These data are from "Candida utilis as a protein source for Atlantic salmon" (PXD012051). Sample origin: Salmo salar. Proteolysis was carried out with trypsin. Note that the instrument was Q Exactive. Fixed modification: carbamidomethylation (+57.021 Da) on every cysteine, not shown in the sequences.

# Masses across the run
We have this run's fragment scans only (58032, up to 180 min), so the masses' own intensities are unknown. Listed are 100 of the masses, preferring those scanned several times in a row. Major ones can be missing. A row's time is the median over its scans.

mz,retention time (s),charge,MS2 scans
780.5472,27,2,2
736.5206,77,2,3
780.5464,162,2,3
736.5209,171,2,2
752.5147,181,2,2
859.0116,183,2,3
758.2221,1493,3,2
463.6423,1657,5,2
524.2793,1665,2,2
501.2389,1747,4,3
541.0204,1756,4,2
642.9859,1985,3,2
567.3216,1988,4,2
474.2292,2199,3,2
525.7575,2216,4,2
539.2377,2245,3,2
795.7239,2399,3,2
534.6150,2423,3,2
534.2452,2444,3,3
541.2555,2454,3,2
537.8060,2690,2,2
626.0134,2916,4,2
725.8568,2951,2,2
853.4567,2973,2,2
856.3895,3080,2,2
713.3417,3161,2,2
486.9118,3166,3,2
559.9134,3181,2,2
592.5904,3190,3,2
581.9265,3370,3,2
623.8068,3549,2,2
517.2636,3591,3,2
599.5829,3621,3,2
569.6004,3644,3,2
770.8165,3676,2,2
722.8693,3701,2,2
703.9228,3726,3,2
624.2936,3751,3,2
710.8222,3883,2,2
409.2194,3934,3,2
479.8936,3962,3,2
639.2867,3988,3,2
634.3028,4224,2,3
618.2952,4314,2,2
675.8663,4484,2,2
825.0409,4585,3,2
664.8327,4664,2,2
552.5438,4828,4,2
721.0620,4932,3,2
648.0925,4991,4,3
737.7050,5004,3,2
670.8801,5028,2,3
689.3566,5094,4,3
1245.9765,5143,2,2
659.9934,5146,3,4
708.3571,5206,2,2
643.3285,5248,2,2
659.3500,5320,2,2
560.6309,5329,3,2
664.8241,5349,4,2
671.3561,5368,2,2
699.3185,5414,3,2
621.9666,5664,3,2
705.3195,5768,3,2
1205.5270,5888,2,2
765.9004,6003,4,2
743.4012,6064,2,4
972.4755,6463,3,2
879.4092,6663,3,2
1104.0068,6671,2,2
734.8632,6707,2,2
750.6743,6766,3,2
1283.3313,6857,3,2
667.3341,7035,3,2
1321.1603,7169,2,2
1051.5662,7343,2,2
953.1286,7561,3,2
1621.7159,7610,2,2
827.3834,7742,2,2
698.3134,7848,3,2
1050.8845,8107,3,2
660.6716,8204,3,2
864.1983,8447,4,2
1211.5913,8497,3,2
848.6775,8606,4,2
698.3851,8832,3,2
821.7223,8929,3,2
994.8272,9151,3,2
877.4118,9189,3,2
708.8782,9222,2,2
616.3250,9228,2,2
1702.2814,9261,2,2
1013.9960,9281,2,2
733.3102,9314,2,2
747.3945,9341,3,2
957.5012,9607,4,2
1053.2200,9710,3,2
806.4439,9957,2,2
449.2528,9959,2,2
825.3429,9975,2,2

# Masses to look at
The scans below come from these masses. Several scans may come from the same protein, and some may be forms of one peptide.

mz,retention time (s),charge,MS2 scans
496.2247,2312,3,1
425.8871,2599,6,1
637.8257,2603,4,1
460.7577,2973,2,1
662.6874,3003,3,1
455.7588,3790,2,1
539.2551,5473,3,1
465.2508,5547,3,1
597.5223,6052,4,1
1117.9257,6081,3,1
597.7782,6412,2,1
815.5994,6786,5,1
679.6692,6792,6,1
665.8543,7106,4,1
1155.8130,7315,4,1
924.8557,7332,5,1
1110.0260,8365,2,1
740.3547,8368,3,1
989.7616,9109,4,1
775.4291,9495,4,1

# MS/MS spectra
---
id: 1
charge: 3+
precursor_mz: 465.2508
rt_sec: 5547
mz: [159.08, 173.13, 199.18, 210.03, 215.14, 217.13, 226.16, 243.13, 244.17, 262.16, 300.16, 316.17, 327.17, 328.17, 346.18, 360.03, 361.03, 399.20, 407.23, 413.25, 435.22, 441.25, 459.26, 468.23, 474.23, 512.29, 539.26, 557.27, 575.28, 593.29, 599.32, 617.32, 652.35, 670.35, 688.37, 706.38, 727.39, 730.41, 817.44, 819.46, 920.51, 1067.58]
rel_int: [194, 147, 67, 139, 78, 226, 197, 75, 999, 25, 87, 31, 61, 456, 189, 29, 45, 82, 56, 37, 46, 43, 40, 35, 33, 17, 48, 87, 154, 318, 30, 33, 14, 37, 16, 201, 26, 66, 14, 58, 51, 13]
Proposed peptides:
- SAAPFTLIEGYPK, 99%
Source protein: Hemopexin (hpxb, A0A1S3MVQ2)
Peak identities: b2 = 159.08 | int. TL = 215.14 | y2-H2O = 226.16 | int. IE = 243.13 | y2 = 244.17 | int. IEG = 300.16 | int. APF = 316.17 | b4 = 327.17 | int. PFT-H2O = 328.17 | int. PFT = 346.18 | y3 = 407.23 | int. PFTL = 459.26 | b5 = 474.23 | b6-H2O = 557.27 | b6 = 575.28 | y5 = 593.29 | b7-H2O = 670.35 | b7 = 688.37 | y6 = 706.38 | y7 = 819.46 | y8 = 920.51 | y9 = 1067.58

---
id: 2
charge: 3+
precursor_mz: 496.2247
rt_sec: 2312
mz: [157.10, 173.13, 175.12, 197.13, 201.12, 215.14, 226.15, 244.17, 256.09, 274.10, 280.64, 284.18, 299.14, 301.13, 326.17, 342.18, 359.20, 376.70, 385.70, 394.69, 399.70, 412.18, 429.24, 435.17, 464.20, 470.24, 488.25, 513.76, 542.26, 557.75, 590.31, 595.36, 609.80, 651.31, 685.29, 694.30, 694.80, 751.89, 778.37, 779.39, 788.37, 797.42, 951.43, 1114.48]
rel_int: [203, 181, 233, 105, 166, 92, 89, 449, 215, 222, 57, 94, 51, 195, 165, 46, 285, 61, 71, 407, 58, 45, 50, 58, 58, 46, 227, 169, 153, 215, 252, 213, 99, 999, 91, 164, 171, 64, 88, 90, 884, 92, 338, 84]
Proposed peptides:
- VGSEYYHYESPR, 99%
Source protein: Hemopexin (hpxb, A0A1S3MVQ2)
Peak identities: b2 = 157.10 | y1 = 175.12 | int. GSE-H2O = 256.09 | int. GSE = 274.10 | int. YH = 301.13 | y3-NH3 = 342.18 | y3 = 359.20 | y6++ = 394.69 | y4-H2O = 470.24 | y4 = 488.25 | y8++ = 557.75 | y5 = 651.31 | y11-H2O++ = 685.29 | y11++ = 694.30 | y11++ 13C = 694.80 | y6 = 788.37 | y7 = 951.43 | y8 = 1114.48

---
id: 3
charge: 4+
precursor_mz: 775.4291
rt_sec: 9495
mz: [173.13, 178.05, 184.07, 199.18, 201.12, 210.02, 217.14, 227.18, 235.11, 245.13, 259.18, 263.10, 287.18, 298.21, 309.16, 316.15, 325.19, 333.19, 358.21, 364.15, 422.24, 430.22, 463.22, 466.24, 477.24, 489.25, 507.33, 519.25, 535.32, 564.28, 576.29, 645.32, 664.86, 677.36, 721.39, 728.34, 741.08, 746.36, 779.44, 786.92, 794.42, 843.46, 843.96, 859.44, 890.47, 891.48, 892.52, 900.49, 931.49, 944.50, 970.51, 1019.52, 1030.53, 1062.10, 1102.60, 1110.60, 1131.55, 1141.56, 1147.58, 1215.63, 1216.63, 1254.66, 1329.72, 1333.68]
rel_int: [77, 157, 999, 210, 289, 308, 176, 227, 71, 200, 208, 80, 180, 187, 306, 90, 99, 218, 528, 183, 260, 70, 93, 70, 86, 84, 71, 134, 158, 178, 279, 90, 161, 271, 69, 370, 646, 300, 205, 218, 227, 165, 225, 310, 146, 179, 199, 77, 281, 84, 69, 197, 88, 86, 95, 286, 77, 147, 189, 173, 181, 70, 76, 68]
Proposed peptides:
- VTDFLTSLPPNLLLMLINAVHFKGEWK at M+2, 98%
Source protein: Alpha-2-antiplasmin isoform X1 (LOC106581172, A0ABM3DLQ9)
Peak identities: a2 = 173.13 | b2 = 201.12 | int. PPN = 309.16 | b3 = 316.15 | int. PNL = 325.19 | y2 = 333.19 | int. LLM = 358.21 | int. TDF = 364.15 | int. LPPN = 422.24 | b4 = 463.22 | y7++ = 466.24 | int. TDFL = 477.24 | y4 = 519.25 | int. PPNLL = 535.32 | y11++ = 664.86 | b6 = 677.36 | y12++ = 721.39 | y13++ = 786.92 | y6 = 794.42 | y14++ = 843.46 | y14++ 13C = 843.96 | b8-H2O = 859.44 | y15-NH3++ = 891.48 | y7 = 931.49 | y8 = 1030.53 | y18++ = 1062.10 | y19++ = 1110.60 | y10 = 1215.63 | y10 13C = 1216.63

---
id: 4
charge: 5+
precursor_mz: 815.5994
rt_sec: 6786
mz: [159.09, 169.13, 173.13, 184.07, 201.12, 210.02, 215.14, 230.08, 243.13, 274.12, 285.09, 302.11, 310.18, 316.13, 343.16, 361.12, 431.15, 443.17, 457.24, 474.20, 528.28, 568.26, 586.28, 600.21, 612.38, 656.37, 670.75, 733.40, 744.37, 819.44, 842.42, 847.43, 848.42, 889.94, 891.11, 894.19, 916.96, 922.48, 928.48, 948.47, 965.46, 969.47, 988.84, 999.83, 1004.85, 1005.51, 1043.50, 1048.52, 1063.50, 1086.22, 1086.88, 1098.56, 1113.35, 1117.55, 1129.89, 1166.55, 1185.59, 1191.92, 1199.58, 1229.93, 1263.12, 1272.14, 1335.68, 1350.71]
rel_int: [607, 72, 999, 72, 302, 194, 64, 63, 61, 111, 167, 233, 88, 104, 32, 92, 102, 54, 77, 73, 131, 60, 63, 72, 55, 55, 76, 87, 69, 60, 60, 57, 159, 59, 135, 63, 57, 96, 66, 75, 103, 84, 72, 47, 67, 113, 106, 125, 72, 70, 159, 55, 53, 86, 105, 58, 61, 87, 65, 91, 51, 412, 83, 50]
Proposed peptides:
- TVWDWELMN(+0.98)DIKPIW(+15.99)QRPAKEVEEDEYKAFYK, 45%
- TVWDWELMN(+0.98)DIKPIWQRP(+15.99)AKEVEEDEYKAFYK, 15%
- TVWDWELM(+15.99)N(+0.98)DIKPIWQRPAKEVEEDEYKAFYK, 10%
- TVWDWELM(+15.99)NDIKPIWQRPAKEVEEDEYKAFYK at M+1, 5%
Source protein: Endoplasmin (hsp90b1, A0A1S3SGW8), if the peptide is right
Peak identities, assuming the first: immonium W = 159.09 | a2 = 173.13 | b2 = 201.12 | y2 = 310.18 | int. DWE = 431.15 | y3 = 457.24 | y4 = 528.28 | y5 = 656.37 | y6 = 819.44 | b20+++ = 842.42 | y22+++ = 928.48 | y7 = 948.47 | y8 = 1063.50 | y18++ = 1166.55 | y29+++ = 1229.93 | b20++ = 1263.12 | y21++ = 1335.68

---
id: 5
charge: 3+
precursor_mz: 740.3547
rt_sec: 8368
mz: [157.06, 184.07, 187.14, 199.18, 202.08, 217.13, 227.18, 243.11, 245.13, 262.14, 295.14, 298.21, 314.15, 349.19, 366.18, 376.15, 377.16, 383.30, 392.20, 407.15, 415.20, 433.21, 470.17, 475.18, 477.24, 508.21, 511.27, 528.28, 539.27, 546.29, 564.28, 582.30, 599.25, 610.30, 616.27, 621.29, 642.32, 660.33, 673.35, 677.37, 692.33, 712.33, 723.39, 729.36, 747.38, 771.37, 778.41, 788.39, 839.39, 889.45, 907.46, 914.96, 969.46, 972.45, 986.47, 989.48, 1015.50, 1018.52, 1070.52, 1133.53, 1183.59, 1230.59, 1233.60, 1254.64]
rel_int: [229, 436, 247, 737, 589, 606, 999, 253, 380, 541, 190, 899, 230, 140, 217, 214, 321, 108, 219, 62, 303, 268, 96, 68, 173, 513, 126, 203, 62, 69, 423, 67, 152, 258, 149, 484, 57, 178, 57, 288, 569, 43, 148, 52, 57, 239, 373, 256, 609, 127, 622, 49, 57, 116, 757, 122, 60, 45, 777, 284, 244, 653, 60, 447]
Proposed peptides:
- SNPSFTLNQPFFFALMDDK, 99%
Source protein: Alpha-2-antiplasmin isoform X1 (LOC106581172, A0ABM3DLQ9)
Peak identities: b2-H2O = 184.07 | b2 = 202.08 | y2 = 262.14 | int. FFA = 366.18 | y3 = 377.16 | int. PFF = 392.20 | int. PSFT = 433.21 | int. LMDD = 475.18 | y4 = 508.21 | int. PSFTL = 546.29 | int. PFFFA = 610.30 | b6-H2O = 616.27 | y5 = 621.29 | int. PSFTLN = 660.33 | y6 = 692.33 | int. PFFFAL = 723.39 | b7-H2O = 729.36 | y7 = 839.39 | b9-NH3 = 972.45 | y8 = 986.47 | b9 = 989.48 | y9 = 1133.53 | y10 = 1230.59 | b11 = 1233.60

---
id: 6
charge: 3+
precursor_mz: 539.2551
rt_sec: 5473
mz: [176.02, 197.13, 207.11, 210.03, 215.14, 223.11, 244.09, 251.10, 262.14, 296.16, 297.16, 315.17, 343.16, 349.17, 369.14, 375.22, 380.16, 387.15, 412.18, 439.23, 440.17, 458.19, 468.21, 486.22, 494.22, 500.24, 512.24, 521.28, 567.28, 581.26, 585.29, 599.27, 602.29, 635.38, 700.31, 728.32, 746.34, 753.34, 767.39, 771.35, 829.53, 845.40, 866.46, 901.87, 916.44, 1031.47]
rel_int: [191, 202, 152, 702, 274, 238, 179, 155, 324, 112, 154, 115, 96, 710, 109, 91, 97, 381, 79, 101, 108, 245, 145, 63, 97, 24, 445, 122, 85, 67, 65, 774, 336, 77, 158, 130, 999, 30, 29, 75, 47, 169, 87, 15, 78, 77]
Proposed peptides:
- ELAN(+0.98)GVDAVFSYSDK, 95%
Source protein: Hemopexin (hpxb, A0A1S3MVQ2)
Peak identities: a2 = 215.14 | int. SY-CO = 223.11 | int. AN(+0.98)G = 244.09 | int. SY = 251.10 | y2 = 262.14 | b3-H2O = 296.16 | int. AN(+0.98)GV = 343.16 | y3 = 349.17 | int. N(+0.98)GVD = 387.15 | b5-H2O = 468.21 | b5 = 486.22 | y4-H2O = 494.22 | y4 = 512.24 | b6-H2O = 567.28 | y5-H2O = 581.26 | b6 = 585.29 | y5 = 599.27 | b7 = 700.31 | y6-H2O = 728.32 | y6 = 746.34 | b8-H2O = 753.34 | b8 = 771.35 | y7 = 845.40 | y8 = 916.44 | y9 = 1031.47

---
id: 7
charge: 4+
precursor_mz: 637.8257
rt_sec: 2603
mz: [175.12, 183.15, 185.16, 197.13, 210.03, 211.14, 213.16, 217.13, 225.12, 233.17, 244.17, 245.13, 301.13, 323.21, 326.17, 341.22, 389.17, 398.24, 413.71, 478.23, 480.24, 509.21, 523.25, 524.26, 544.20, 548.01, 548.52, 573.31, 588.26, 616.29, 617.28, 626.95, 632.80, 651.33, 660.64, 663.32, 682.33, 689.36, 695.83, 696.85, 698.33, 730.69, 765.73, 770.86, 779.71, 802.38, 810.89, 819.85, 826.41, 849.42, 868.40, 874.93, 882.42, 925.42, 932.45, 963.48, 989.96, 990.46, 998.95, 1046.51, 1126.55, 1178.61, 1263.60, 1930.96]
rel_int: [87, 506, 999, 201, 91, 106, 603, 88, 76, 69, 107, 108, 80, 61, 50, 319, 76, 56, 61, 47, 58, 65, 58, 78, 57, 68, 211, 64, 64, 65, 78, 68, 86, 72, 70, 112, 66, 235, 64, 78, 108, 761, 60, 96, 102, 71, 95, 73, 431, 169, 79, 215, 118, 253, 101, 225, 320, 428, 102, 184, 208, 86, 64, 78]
Proposed peptides:
- VLFPIDDKNDKHYHHSFGGPPK, 99%
Source protein: Alpha-2-antiplasmin isoform X1 (LOC106581172, A0ABM3DLQ9)
Peak identities: int. PI-CO = 183.15 | a2 = 185.16 | int. PI = 211.14 | b2 = 213.16 | int. FP-CO = 217.13 | y2 = 244.17 | int. FP = 245.13 | int. HY = 301.13 | y3-H2O = 323.21 | int. PID = 326.17 | y3 = 341.22 | y4 = 398.24 | y8++ = 413.71 | y7 = 689.36 | y14-NH3++ = 802.38 | y14++ = 810.89 | y8 = 826.41 | y15++ = 874.93 | y16++ = 932.45 | y9 = 963.48 | y17++ = 989.96 | y17++ 13C = 990.46 | y18++ = 1046.51 | y10 = 1126.55 | y11 = 1263.60

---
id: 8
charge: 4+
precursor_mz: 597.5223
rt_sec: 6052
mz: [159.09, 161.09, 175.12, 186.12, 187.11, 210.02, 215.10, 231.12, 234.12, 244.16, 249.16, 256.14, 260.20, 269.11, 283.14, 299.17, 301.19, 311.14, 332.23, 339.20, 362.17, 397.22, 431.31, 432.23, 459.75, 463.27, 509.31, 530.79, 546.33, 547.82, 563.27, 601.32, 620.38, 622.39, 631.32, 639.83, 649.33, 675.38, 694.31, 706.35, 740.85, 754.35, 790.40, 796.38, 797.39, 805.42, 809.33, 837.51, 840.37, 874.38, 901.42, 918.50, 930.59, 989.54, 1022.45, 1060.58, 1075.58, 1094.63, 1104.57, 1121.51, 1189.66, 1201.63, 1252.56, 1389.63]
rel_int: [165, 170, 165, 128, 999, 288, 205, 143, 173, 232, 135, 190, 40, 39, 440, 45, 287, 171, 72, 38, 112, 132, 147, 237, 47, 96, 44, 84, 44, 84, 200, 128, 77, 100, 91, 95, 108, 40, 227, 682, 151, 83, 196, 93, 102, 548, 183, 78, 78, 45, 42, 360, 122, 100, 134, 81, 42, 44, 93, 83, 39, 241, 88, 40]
Proposed peptides:
- DVFYVDDKHM(+15.99)VNVDMMMGPK, 90%
Source protein: a variant or close relative of Alpha-2-antiplasmin isoform X1 (LOC106581172, A0ABM3DLQ9)
Peak identities: a2 = 187.11 | b2 = 215.10 | y2 = 244.16 | y3 = 301.19 | b3 = 362.17 | y4 = 432.23 | y5 = 563.27 | y6 = 694.31 | y7 = 809.33 | y9 = 1022.45 | y10 = 1121.51

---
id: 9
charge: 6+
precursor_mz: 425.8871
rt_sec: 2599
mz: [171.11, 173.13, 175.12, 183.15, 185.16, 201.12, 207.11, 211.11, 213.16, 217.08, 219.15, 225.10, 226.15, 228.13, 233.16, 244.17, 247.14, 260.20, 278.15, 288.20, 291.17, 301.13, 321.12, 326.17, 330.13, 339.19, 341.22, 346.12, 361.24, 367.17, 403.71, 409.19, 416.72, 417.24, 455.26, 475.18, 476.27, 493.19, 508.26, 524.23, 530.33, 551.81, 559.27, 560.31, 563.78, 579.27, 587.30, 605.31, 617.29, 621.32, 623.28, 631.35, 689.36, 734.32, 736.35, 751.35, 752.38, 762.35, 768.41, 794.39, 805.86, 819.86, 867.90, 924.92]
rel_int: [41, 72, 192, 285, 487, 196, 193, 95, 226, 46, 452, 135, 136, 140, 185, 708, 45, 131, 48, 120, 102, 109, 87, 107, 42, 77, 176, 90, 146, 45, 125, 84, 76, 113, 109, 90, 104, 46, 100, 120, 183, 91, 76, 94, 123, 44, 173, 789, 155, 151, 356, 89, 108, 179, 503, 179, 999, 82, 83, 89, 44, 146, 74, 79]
Proposed peptides:
- VLFPIDDKNDKHYHHSFGGPPK at M+2, 80%
Source protein: Alpha-2-antiplasmin isoform X1 (LOC106581172, A0ABM3DLQ9), if the peptide is right
Peak identities: y3++ = 171.11 | a2 = 185.16 | b2 = 213.16 | y2-H2O = 226.15 | y5++ = 228.13 | y2 = 244.17 | y3 = 341.22 | y5 = 455.26 | y10++ = 563.78 | y7 = 689.36

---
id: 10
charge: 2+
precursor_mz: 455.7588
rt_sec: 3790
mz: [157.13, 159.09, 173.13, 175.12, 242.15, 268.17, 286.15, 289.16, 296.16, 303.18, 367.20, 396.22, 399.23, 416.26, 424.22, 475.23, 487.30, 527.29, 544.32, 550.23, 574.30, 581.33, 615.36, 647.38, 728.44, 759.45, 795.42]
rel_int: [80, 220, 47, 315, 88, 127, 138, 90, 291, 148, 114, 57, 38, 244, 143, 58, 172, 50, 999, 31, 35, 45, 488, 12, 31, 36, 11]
Proposed peptides:
- (-17.03)-QALAGAIQR, 99%
Source protein: a variant or close relative of Alpha-2-antiplasmin isoform X1 (LOC106581172, A0ABM3DLQ9)
Peak identities: y1 = 175.12 | int. IQ = 242.15 | a3 = 268.17 | y2-NH3 = 286.15 | b3 = 296.16 | y2 = 303.18 | b4 = 367.20 | a5 = 396.22 | y3-NH3 = 399.23 | y3 = 416.26 | b5 = 424.22 | y4 = 487.30 | y5-NH3 = 527.29 | y5 = 544.32 | y6 = 615.36 | y7 = 728.44

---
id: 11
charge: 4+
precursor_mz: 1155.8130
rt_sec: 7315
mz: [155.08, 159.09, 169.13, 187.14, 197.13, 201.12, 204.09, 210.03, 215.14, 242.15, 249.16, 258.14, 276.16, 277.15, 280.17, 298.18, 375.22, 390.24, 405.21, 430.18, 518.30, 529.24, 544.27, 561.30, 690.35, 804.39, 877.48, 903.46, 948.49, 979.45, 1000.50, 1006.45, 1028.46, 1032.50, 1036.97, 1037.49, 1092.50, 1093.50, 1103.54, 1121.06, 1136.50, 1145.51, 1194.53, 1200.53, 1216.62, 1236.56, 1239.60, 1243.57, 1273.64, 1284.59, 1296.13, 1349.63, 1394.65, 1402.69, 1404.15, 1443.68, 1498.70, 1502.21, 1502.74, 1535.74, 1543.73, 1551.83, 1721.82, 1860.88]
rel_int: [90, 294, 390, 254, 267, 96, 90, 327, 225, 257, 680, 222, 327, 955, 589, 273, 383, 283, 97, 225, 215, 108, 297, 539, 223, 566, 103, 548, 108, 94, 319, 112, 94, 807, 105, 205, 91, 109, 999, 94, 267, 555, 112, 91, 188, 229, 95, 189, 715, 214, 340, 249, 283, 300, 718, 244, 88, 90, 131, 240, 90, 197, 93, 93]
Proposed peptides:
- LYLQPGFEPKPEFVHQSQDAYDSEPVTLEGLAEVNEWVEK at M+2, 65%
- LYLQPGFEPKPEFVHQSQ(+0.98)DAYDSEPVTLEGLAEVNEWVEK at M+1, 10%
- LYLQPGFEPKPEFVHQ(+0.98)SQDAYDSEPVTLEGLAEVNEWVEK at M+1, 10%
Source protein: a variant or close relative of Alpha-2-antiplasmin isoform X1 (LOC106581172, A0ABM3DLQ9)
Peak identities, assuming the first: int. PG = 155.08 | immonium W = 159.09 | int. PV-CO = 169.13 | int. TL-CO = 187.14 | int. PV = 197.13 | int. VT = 201.12 | int. TL = 215.14 | int. LQ = 242.15 | a2 = 249.16 | y2-H2O = 258.14 | y2 = 276.16 | b2 = 277.15 | int. PVT-H2O = 280.17 | int. PVT = 298.18 | y3 = 375.22 | b3 = 390.24 | int. YLQ = 405.21 | int. NEW = 430.18 | b4 = 518.30 | int. VNEW = 529.24 | y4-NH3 = 544.27 | y4 = 561.30 | y5 = 690.35 | y6 = 804.39 | y7 = 903.46 | b8 = 948.49 | y8 = 1032.50 | y9 = 1103.54 | b19++ = 1121.06 | y10 = 1216.62 | y11 = 1273.64 | b24-H2O++ = 1394.65 | y12 = 1402.69 | b25-NH3++ = 1443.68 | b27-NH3++ = 1543.73

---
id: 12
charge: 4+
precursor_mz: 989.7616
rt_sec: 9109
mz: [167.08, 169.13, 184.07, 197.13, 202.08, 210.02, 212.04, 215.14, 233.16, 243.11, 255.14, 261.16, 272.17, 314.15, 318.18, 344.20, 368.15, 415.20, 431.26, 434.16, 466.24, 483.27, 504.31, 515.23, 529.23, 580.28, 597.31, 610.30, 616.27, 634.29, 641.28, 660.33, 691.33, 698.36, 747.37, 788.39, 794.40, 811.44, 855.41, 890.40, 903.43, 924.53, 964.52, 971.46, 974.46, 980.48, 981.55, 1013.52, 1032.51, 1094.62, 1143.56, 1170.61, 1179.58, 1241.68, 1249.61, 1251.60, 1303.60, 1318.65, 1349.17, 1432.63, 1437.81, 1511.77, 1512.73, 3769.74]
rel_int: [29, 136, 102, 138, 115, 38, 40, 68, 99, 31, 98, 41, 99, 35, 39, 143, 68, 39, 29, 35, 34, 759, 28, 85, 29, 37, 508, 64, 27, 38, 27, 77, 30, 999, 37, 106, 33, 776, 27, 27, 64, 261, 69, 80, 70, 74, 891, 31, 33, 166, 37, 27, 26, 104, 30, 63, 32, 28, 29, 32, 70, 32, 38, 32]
Proposed peptides:
- SNPSFTLNQPFFFALM(+15.99)DDKTQAPVFLGIITNPNPR at M+2, 80%
- SNPSFTLNQP(+15.99)FFFALMDDKTQAPVFLGIITNPNPR at M+2, 5%
Source protein: Alpha-2-antiplasmin isoform X1 (LOC106581172, A0ABM3DLQ9)
Peak identities, assuming the first: int. PV-CO = 169.13 | b2-H2O = 184.07 | int. PV = 197.13 | b2 = 202.08 | int. TL = 215.14 | int. FL-CO = 233.16 | int. NQ = 243.11 | y2-NH3 = 255.14 | int. FL = 261.16 | y2 = 272.17 | int. FLG = 318.18 | int. PVF = 344.20 | b4-H2O = 368.15 | int. FLGI = 431.26 | y4-NH3 = 466.24 | y4 = 483.27 | b5-H2O = 515.23 | y5-NH3 = 580.28 | y5 = 597.31 | int. PFFFA = 610.30 | b6-H2O = 616.27 | b6 = 634.29 | int. PSFTLN = 660.33 | y6 = 698.36 | b7 = 747.37 | y7 = 811.44 | y8 = 924.53 | y9-NH3 = 964.52 | b9-H2O = 971.46 | y9 = 981.55 | y10 = 1094.62 | y13 = 1437.81

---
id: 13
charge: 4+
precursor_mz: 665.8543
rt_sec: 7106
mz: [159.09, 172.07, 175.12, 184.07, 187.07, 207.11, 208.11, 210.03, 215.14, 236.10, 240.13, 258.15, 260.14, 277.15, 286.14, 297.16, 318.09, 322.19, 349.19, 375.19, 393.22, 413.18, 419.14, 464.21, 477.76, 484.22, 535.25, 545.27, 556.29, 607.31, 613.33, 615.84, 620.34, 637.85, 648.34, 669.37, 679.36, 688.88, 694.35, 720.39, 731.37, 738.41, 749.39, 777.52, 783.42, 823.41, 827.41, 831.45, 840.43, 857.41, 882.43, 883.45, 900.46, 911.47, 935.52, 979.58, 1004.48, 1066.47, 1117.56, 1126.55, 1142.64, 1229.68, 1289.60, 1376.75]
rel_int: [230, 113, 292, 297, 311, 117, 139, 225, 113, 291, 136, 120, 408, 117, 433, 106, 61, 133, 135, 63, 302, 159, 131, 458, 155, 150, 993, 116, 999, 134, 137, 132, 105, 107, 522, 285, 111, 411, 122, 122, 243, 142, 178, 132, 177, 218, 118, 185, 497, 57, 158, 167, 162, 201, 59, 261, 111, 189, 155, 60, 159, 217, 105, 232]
Proposed peptides:
- TWKELANGVDAVFSYSDKIYIIK, 90%
Source protein: Hemopexin (hpxb, A0A1S3MVQ2)
Peak identities: immonium W = 159.09 | a2 = 260.14 | int. VDA = 286.14 | b4 = 545.27 | y11++ = 688.88 | y12++ = 738.41 | y6 = 777.52 | y14++ = 831.45 | b8-H2O = 882.43 | b8-NH3 = 883.45 | b8 = 900.46 | y8 = 979.58 | y9 = 1142.64 | y10 = 1229.68 | y11 = 1376.75

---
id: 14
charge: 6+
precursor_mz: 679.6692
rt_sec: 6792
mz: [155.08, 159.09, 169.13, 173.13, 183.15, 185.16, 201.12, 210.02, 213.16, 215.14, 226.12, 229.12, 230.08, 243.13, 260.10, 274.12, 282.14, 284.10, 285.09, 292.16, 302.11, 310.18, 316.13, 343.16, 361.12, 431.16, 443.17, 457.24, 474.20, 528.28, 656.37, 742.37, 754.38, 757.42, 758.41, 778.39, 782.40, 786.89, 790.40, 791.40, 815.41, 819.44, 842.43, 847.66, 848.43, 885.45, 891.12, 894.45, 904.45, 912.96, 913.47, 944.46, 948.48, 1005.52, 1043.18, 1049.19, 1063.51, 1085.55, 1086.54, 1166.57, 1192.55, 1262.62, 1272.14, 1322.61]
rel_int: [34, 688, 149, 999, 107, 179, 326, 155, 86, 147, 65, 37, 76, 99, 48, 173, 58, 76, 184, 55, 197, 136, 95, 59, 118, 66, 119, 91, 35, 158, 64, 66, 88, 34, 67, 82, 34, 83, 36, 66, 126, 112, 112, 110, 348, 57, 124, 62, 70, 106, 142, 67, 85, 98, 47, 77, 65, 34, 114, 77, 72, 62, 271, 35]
Proposed peptides:
- TVWDWELM(+15.99)NDIKPIWQRPAKEVEEDEYKAFYK, 85%
Source protein: Endoplasmin (hsp90b1, A0A1S3SGW8)
Peak identities: immonium W = 159.09 | a2 = 173.13 | b2 = 201.12 | y2-H2O = 292.16 | y2 = 310.18 | int. NDI = 343.16 | int. DWE = 431.16 | y3 = 457.24 | y4 = 528.28 | y5 = 656.37 | y6 = 819.44 | y21+++ = 885.45 | y7 = 948.48 | y8 = 1063.51 | y9 = 1192.55

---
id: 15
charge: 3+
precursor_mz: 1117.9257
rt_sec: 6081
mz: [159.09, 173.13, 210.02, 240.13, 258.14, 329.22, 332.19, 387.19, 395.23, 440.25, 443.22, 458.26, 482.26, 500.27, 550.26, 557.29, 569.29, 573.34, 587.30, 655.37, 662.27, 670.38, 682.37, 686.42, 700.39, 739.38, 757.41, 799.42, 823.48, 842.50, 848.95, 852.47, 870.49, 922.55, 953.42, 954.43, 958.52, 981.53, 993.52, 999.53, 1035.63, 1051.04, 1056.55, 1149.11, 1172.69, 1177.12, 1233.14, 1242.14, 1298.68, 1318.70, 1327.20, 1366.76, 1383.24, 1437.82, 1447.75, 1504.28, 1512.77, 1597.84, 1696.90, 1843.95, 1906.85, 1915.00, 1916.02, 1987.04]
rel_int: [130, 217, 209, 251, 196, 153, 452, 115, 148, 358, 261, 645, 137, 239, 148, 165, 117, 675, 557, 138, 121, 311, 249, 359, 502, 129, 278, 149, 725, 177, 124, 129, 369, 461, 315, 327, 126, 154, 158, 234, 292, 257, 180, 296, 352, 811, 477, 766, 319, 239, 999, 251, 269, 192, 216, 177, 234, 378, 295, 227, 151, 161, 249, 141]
Proposed peptides:
- SLKEELGIEGPVNAAFVCAGHHIVHIIQGQK, 99%
Source protein: Hemopexin (hpxb, A0A1S3MVQ2)
Peak identities: a2 = 173.13 | y2-NH3 = 258.14 | b3 = 329.22 | y3 = 332.19 | int. KEE = 387.19 | b4-H2O = 440.25 | y4-NH3 = 443.22 | b4 = 458.26 | b9++ = 500.27 | b5-H2O = 569.29 | y5 = 573.34 | b5 = 587.30 | y11++ = 655.37 | b6-H2O = 682.37 | y6 = 686.42 | b6 = 700.39 | b7 = 757.41 | y14++ = 799.42 | y7 = 823.48 | a8 = 842.50 | y15++ = 848.95 | b8-H2O = 852.47 | b8 = 870.49 | y8 = 922.55 | b9-H2O = 981.53 | b19++ = 993.52 | b9 = 999.53 | y9 = 1035.63 | b10 = 1056.55 | y10 = 1172.69 | y22++ = 1177.12 | y23-NH3++ = 1233.14 | y12 = 1366.76 | y26++ = 1383.24 | y13 = 1437.82 | y27++ = 1447.75 | y14 = 1597.84 | y15 = 1696.90 | y16 = 1843.95

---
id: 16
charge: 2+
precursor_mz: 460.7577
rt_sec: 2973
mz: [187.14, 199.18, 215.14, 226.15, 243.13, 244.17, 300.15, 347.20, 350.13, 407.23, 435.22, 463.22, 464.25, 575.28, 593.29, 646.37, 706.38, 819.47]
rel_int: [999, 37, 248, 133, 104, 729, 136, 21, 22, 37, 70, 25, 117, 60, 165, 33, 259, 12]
Compared with scan 1, this peptide measures about 473.23 Da lighter. Shared peaks include scan 1's y2, y3, y5, y6 and y7. Moved by the same mass: that scan's b7 to 215.14 (b2 here).
Proposed peptides:
- TLIEGYPK, 99%
Source protein: Hemopexin (hpxb, A0A1S3MVQ2)
Peak identities: a2 = 187.14 | b2 = 215.14 | y2-H2O = 226.15 | int. IE = 243.13 | y2 = 244.17 | int. IEG = 300.15 | int. EGY = 350.13 | y3 = 407.23 | int. IEGY = 463.22 | y4 = 464.25 | y5-H2O = 575.28 | y5 = 593.29 | y6 = 706.38 | y7 = 819.47

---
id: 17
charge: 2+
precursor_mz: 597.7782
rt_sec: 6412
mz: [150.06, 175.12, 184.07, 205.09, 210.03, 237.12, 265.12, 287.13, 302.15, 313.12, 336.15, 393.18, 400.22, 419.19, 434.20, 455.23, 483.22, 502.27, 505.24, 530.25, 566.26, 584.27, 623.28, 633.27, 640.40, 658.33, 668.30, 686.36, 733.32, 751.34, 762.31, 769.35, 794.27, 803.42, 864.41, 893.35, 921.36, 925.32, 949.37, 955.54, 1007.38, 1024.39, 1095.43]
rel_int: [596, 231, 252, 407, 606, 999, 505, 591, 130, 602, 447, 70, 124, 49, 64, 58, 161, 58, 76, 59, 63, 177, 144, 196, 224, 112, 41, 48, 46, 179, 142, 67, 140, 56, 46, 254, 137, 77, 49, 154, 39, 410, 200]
Proposed peptides:
- TYAFTGQIYM, 99%
Source protein: Hemopexin (hpxb, A0A1S3MVQ2)
Peak identities: y1 = 150.06 | a2 = 237.12 | b2 = 265.12 | int. TGQ = 287.13 | y2 = 313.12 | b3 = 336.15 | int. TGQI = 400.22 | int. FTGQ = 434.20 | a4 = 455.23 | b4 = 483.22 | b5-H2O = 566.26 | b5 = 584.27 | b6-H2O = 623.28 | b7-H2O = 751.34 | b7 = 769.35

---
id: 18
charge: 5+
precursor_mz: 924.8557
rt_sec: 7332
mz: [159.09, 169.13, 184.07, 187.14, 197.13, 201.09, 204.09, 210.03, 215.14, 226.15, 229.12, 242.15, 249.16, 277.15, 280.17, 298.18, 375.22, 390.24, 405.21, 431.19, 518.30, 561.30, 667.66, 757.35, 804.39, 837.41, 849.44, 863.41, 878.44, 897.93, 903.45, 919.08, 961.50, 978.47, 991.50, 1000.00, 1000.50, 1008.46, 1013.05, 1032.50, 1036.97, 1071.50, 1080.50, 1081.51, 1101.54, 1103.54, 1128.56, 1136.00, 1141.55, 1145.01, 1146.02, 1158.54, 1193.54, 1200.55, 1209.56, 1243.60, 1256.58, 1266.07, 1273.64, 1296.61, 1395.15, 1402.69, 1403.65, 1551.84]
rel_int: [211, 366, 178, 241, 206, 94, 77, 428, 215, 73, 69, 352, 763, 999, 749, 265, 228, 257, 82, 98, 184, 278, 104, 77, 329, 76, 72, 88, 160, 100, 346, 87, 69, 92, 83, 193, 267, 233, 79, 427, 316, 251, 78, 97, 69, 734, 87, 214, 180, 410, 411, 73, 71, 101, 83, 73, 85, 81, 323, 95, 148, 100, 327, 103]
Proposed peptides:
- LYLQPGFEPKPEFVHQSQDAYDSEPVTLEGLAEVNEWVEK at M+2, 90%
Source protein: a variant or close relative of Alpha-2-antiplasmin isoform X1 (LOC106581172, A0ABM3DLQ9)
Peak identities: immonium W = 159.09 | int. PV-CO = 169.13 | int. TL-CO = 187.14 | int. PV = 197.13 | int. AE = 201.09 | int. TL = 215.14 | int. PK = 226.15 | int. EV = 229.12 | int. LQ = 242.15 | a2 = 249.16 | b2 = 277.15 | int. PVT-H2O = 280.17 | int. PVT = 298.18 | y3 = 375.22 | b3 = 390.24 | int. YLQ = 405.21 | int. PGFE = 431.19 | b4 = 518.30 | y4 = 561.30 | y6 = 804.39 | y15-H2O++ = 849.44 | y7 = 903.45 | y8 = 1032.50 | y9 = 1103.54 | y11 = 1273.64 | b24-NH3++ = 1395.15 | y12 = 1402.69 | b24++ = 1403.65

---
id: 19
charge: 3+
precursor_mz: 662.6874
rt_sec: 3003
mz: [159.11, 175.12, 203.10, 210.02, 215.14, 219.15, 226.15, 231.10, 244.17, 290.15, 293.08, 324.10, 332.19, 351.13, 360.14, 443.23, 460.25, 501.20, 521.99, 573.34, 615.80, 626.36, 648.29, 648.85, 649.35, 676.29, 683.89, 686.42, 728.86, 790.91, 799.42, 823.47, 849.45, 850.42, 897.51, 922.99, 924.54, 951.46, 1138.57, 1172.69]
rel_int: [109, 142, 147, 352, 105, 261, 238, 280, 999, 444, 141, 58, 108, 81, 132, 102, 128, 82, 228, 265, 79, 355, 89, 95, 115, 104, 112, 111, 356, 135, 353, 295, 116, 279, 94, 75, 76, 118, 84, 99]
Against scan 15, this peptide measures about 1365.71 Da lighter. The peaks in common include that scan's y3, y5, y6, y7, y10 and y14++.
Proposed peptides:
- AAFVCAGHHIVHIIQGQK, 99%
Source protein: Hemopexin (hpxb, A0A1S3MVQ2)
Peak identities: b3 = 290.15 | y3 = 332.19 | y4-NH3 = 443.23 | y4 = 460.25 | y5 = 573.34 | y12++ = 683.89 | y6 = 686.42 | y14-NH3++ = 790.91 | y14++ = 799.42 | y7 = 823.47 | y10 = 1172.69

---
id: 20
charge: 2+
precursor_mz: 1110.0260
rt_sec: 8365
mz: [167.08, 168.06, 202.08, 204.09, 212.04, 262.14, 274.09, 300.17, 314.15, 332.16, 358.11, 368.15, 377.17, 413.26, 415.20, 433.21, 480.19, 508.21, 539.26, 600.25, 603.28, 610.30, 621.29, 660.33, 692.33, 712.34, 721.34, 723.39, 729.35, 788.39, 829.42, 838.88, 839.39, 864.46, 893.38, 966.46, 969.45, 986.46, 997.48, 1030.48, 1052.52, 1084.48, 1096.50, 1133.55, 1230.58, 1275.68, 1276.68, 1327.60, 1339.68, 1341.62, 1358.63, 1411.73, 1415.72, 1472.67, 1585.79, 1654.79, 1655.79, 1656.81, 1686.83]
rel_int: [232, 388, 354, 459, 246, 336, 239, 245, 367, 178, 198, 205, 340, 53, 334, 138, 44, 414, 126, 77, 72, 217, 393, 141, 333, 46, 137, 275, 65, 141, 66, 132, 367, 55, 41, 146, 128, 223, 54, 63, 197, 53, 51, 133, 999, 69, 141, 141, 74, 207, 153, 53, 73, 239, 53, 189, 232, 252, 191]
The same neutral mass as scan 5, at another charge and at about the same time. Shared peaks include scan 5's y3, y4, y5, y6, y7, y8, y9 and y10.
Proposed peptides:
- SNPSFTLNQPFFFALMDDK, 99%
Source protein: Alpha-2-antiplasmin isoform X1 (LOC106581172, A0ABM3DLQ9)
Peak identities: b2 = 202.08 | y2 = 262.14 | int. PSF-H2O = 314.15 | int. PSF = 332.16 | b4-H2O = 368.15 | y3 = 377.17 | int. PSFT = 433.21 | y4 = 508.21 | int. PFFF = 539.26 | y5-H2O = 603.28 | int. PFFFA = 610.30 | y5 = 621.29 | y6 = 692.33 | int. PFFFAL = 723.39 | b7-H2O = 729.35 | y7 = 839.39 | y8-NH3 = 969.45 | y8 = 986.46 | y9 = 1133.55 | y10 = 1230.58 | y11-NH3 = 1341.62 | y11 = 1358.63 | y12 = 1472.67 | y13 = 1585.79 | y14 = 1686.83

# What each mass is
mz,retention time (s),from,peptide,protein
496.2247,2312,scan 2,VGSEYYHYESPR,hpxb
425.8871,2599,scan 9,VLFPIDDKNDKHYHHSFGGPPK at M+2 (uncertain),"Alpha-2-antiplasmin isoform X1 (A0ABM3DLQ9), if the peptide is right"
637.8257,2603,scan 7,VLFPIDDKNDKHYHHSFGGPPK,Alpha-2-antiplasmin isoform X1 (A0ABM3DLQ9)
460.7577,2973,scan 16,TLIEGYPK,hpxb
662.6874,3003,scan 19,AAFVCAGHHIVHIIQGQK,hpxb
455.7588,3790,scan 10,(-17.03)-QALAGAIQR,a variant or close relative of Alpha-2-antiplasmin isoform X1 (A0ABM3DLQ9)
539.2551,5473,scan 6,ELAN(+0.98)GVDAVFSYSDK,hpxb
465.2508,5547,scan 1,SAAPFTLIEGYPK,hpxb
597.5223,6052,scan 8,DVFYVDDKHM(+15.99)VNVDMMMGPK,a variant or close relative of Alpha-2-antiplasmin isoform X1 (A0ABM3DLQ9)
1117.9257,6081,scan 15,SLKEELGIEGPVNAAFVCAGHHIVHIIQGQK,hpxb
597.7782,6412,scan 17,TYAFTGQIYM,hpxb
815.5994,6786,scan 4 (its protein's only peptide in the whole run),TVWDWELMN(+0.98)DIKPIW(+15.99)QRPAKEVEEDEYKAFYK (only a guess),"hsp90b1, if the peptide is right (rests on one peptide)"
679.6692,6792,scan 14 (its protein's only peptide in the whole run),TVWDWELM(+15.99)NDIKPIWQRPAKEVEEDEYKAFYK,hsp90b1 (rests on one peptide)
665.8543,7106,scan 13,TWKELANGVDAVFSYSDKIYIIK,hpxb
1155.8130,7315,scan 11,LYLQPGFEPKPEFVHQSQDAYDSEPVTLEGLAEVNEWVEK at M+2 (uncertain),a variant or close relative of Alpha-2-antiplasmin isoform X1 (A0ABM3DLQ9)
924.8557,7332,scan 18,LYLQPGFEPKPEFVHQSQDAYDSEPVTLEGLAEVNEWVEK at M+2,a variant or close relative of Alpha-2-antiplasmin isoform X1 (A0ABM3DLQ9)
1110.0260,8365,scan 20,SNPSFTLNQPFFFALMDDK,Alpha-2-antiplasmin isoform X1 (A0ABM3DLQ9)
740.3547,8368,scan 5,SNPSFTLNQPFFFALMDDK,Alpha-2-antiplasmin isoform X1 (A0ABM3DLQ9)
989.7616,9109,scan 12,SNPSFTLNQPFFFALM(+15.99)DDKTQAPVFLGIITNPNPR at M+2 (site uncertain),Alpha-2-antiplasmin isoform X1 (A0ABM3DLQ9)
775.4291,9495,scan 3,VTDFLTSLPPNLLLMLINAVHFKGEWK at M+2,Alpha-2-antiplasmin isoform X1 (A0ABM3DLQ9)

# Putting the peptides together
- Scans 1, 2, 6, 13, 15, 16, 17 and 19: 8 peptides of Hemopexin (hpxb, A0A1S3MVQ2). These scans cover residues 268-277, 294-316, 325-368 and 406-417 of its 440 residues.
- Scans 3, 5, 7, 8, 10, 11, 12, 18 and 20: 7 peptides of Alpha-2-antiplasmin isoform X1 (LOC106581172, A0ABM3DLQ9) or of its close relatives. Scan 9 may belong here too.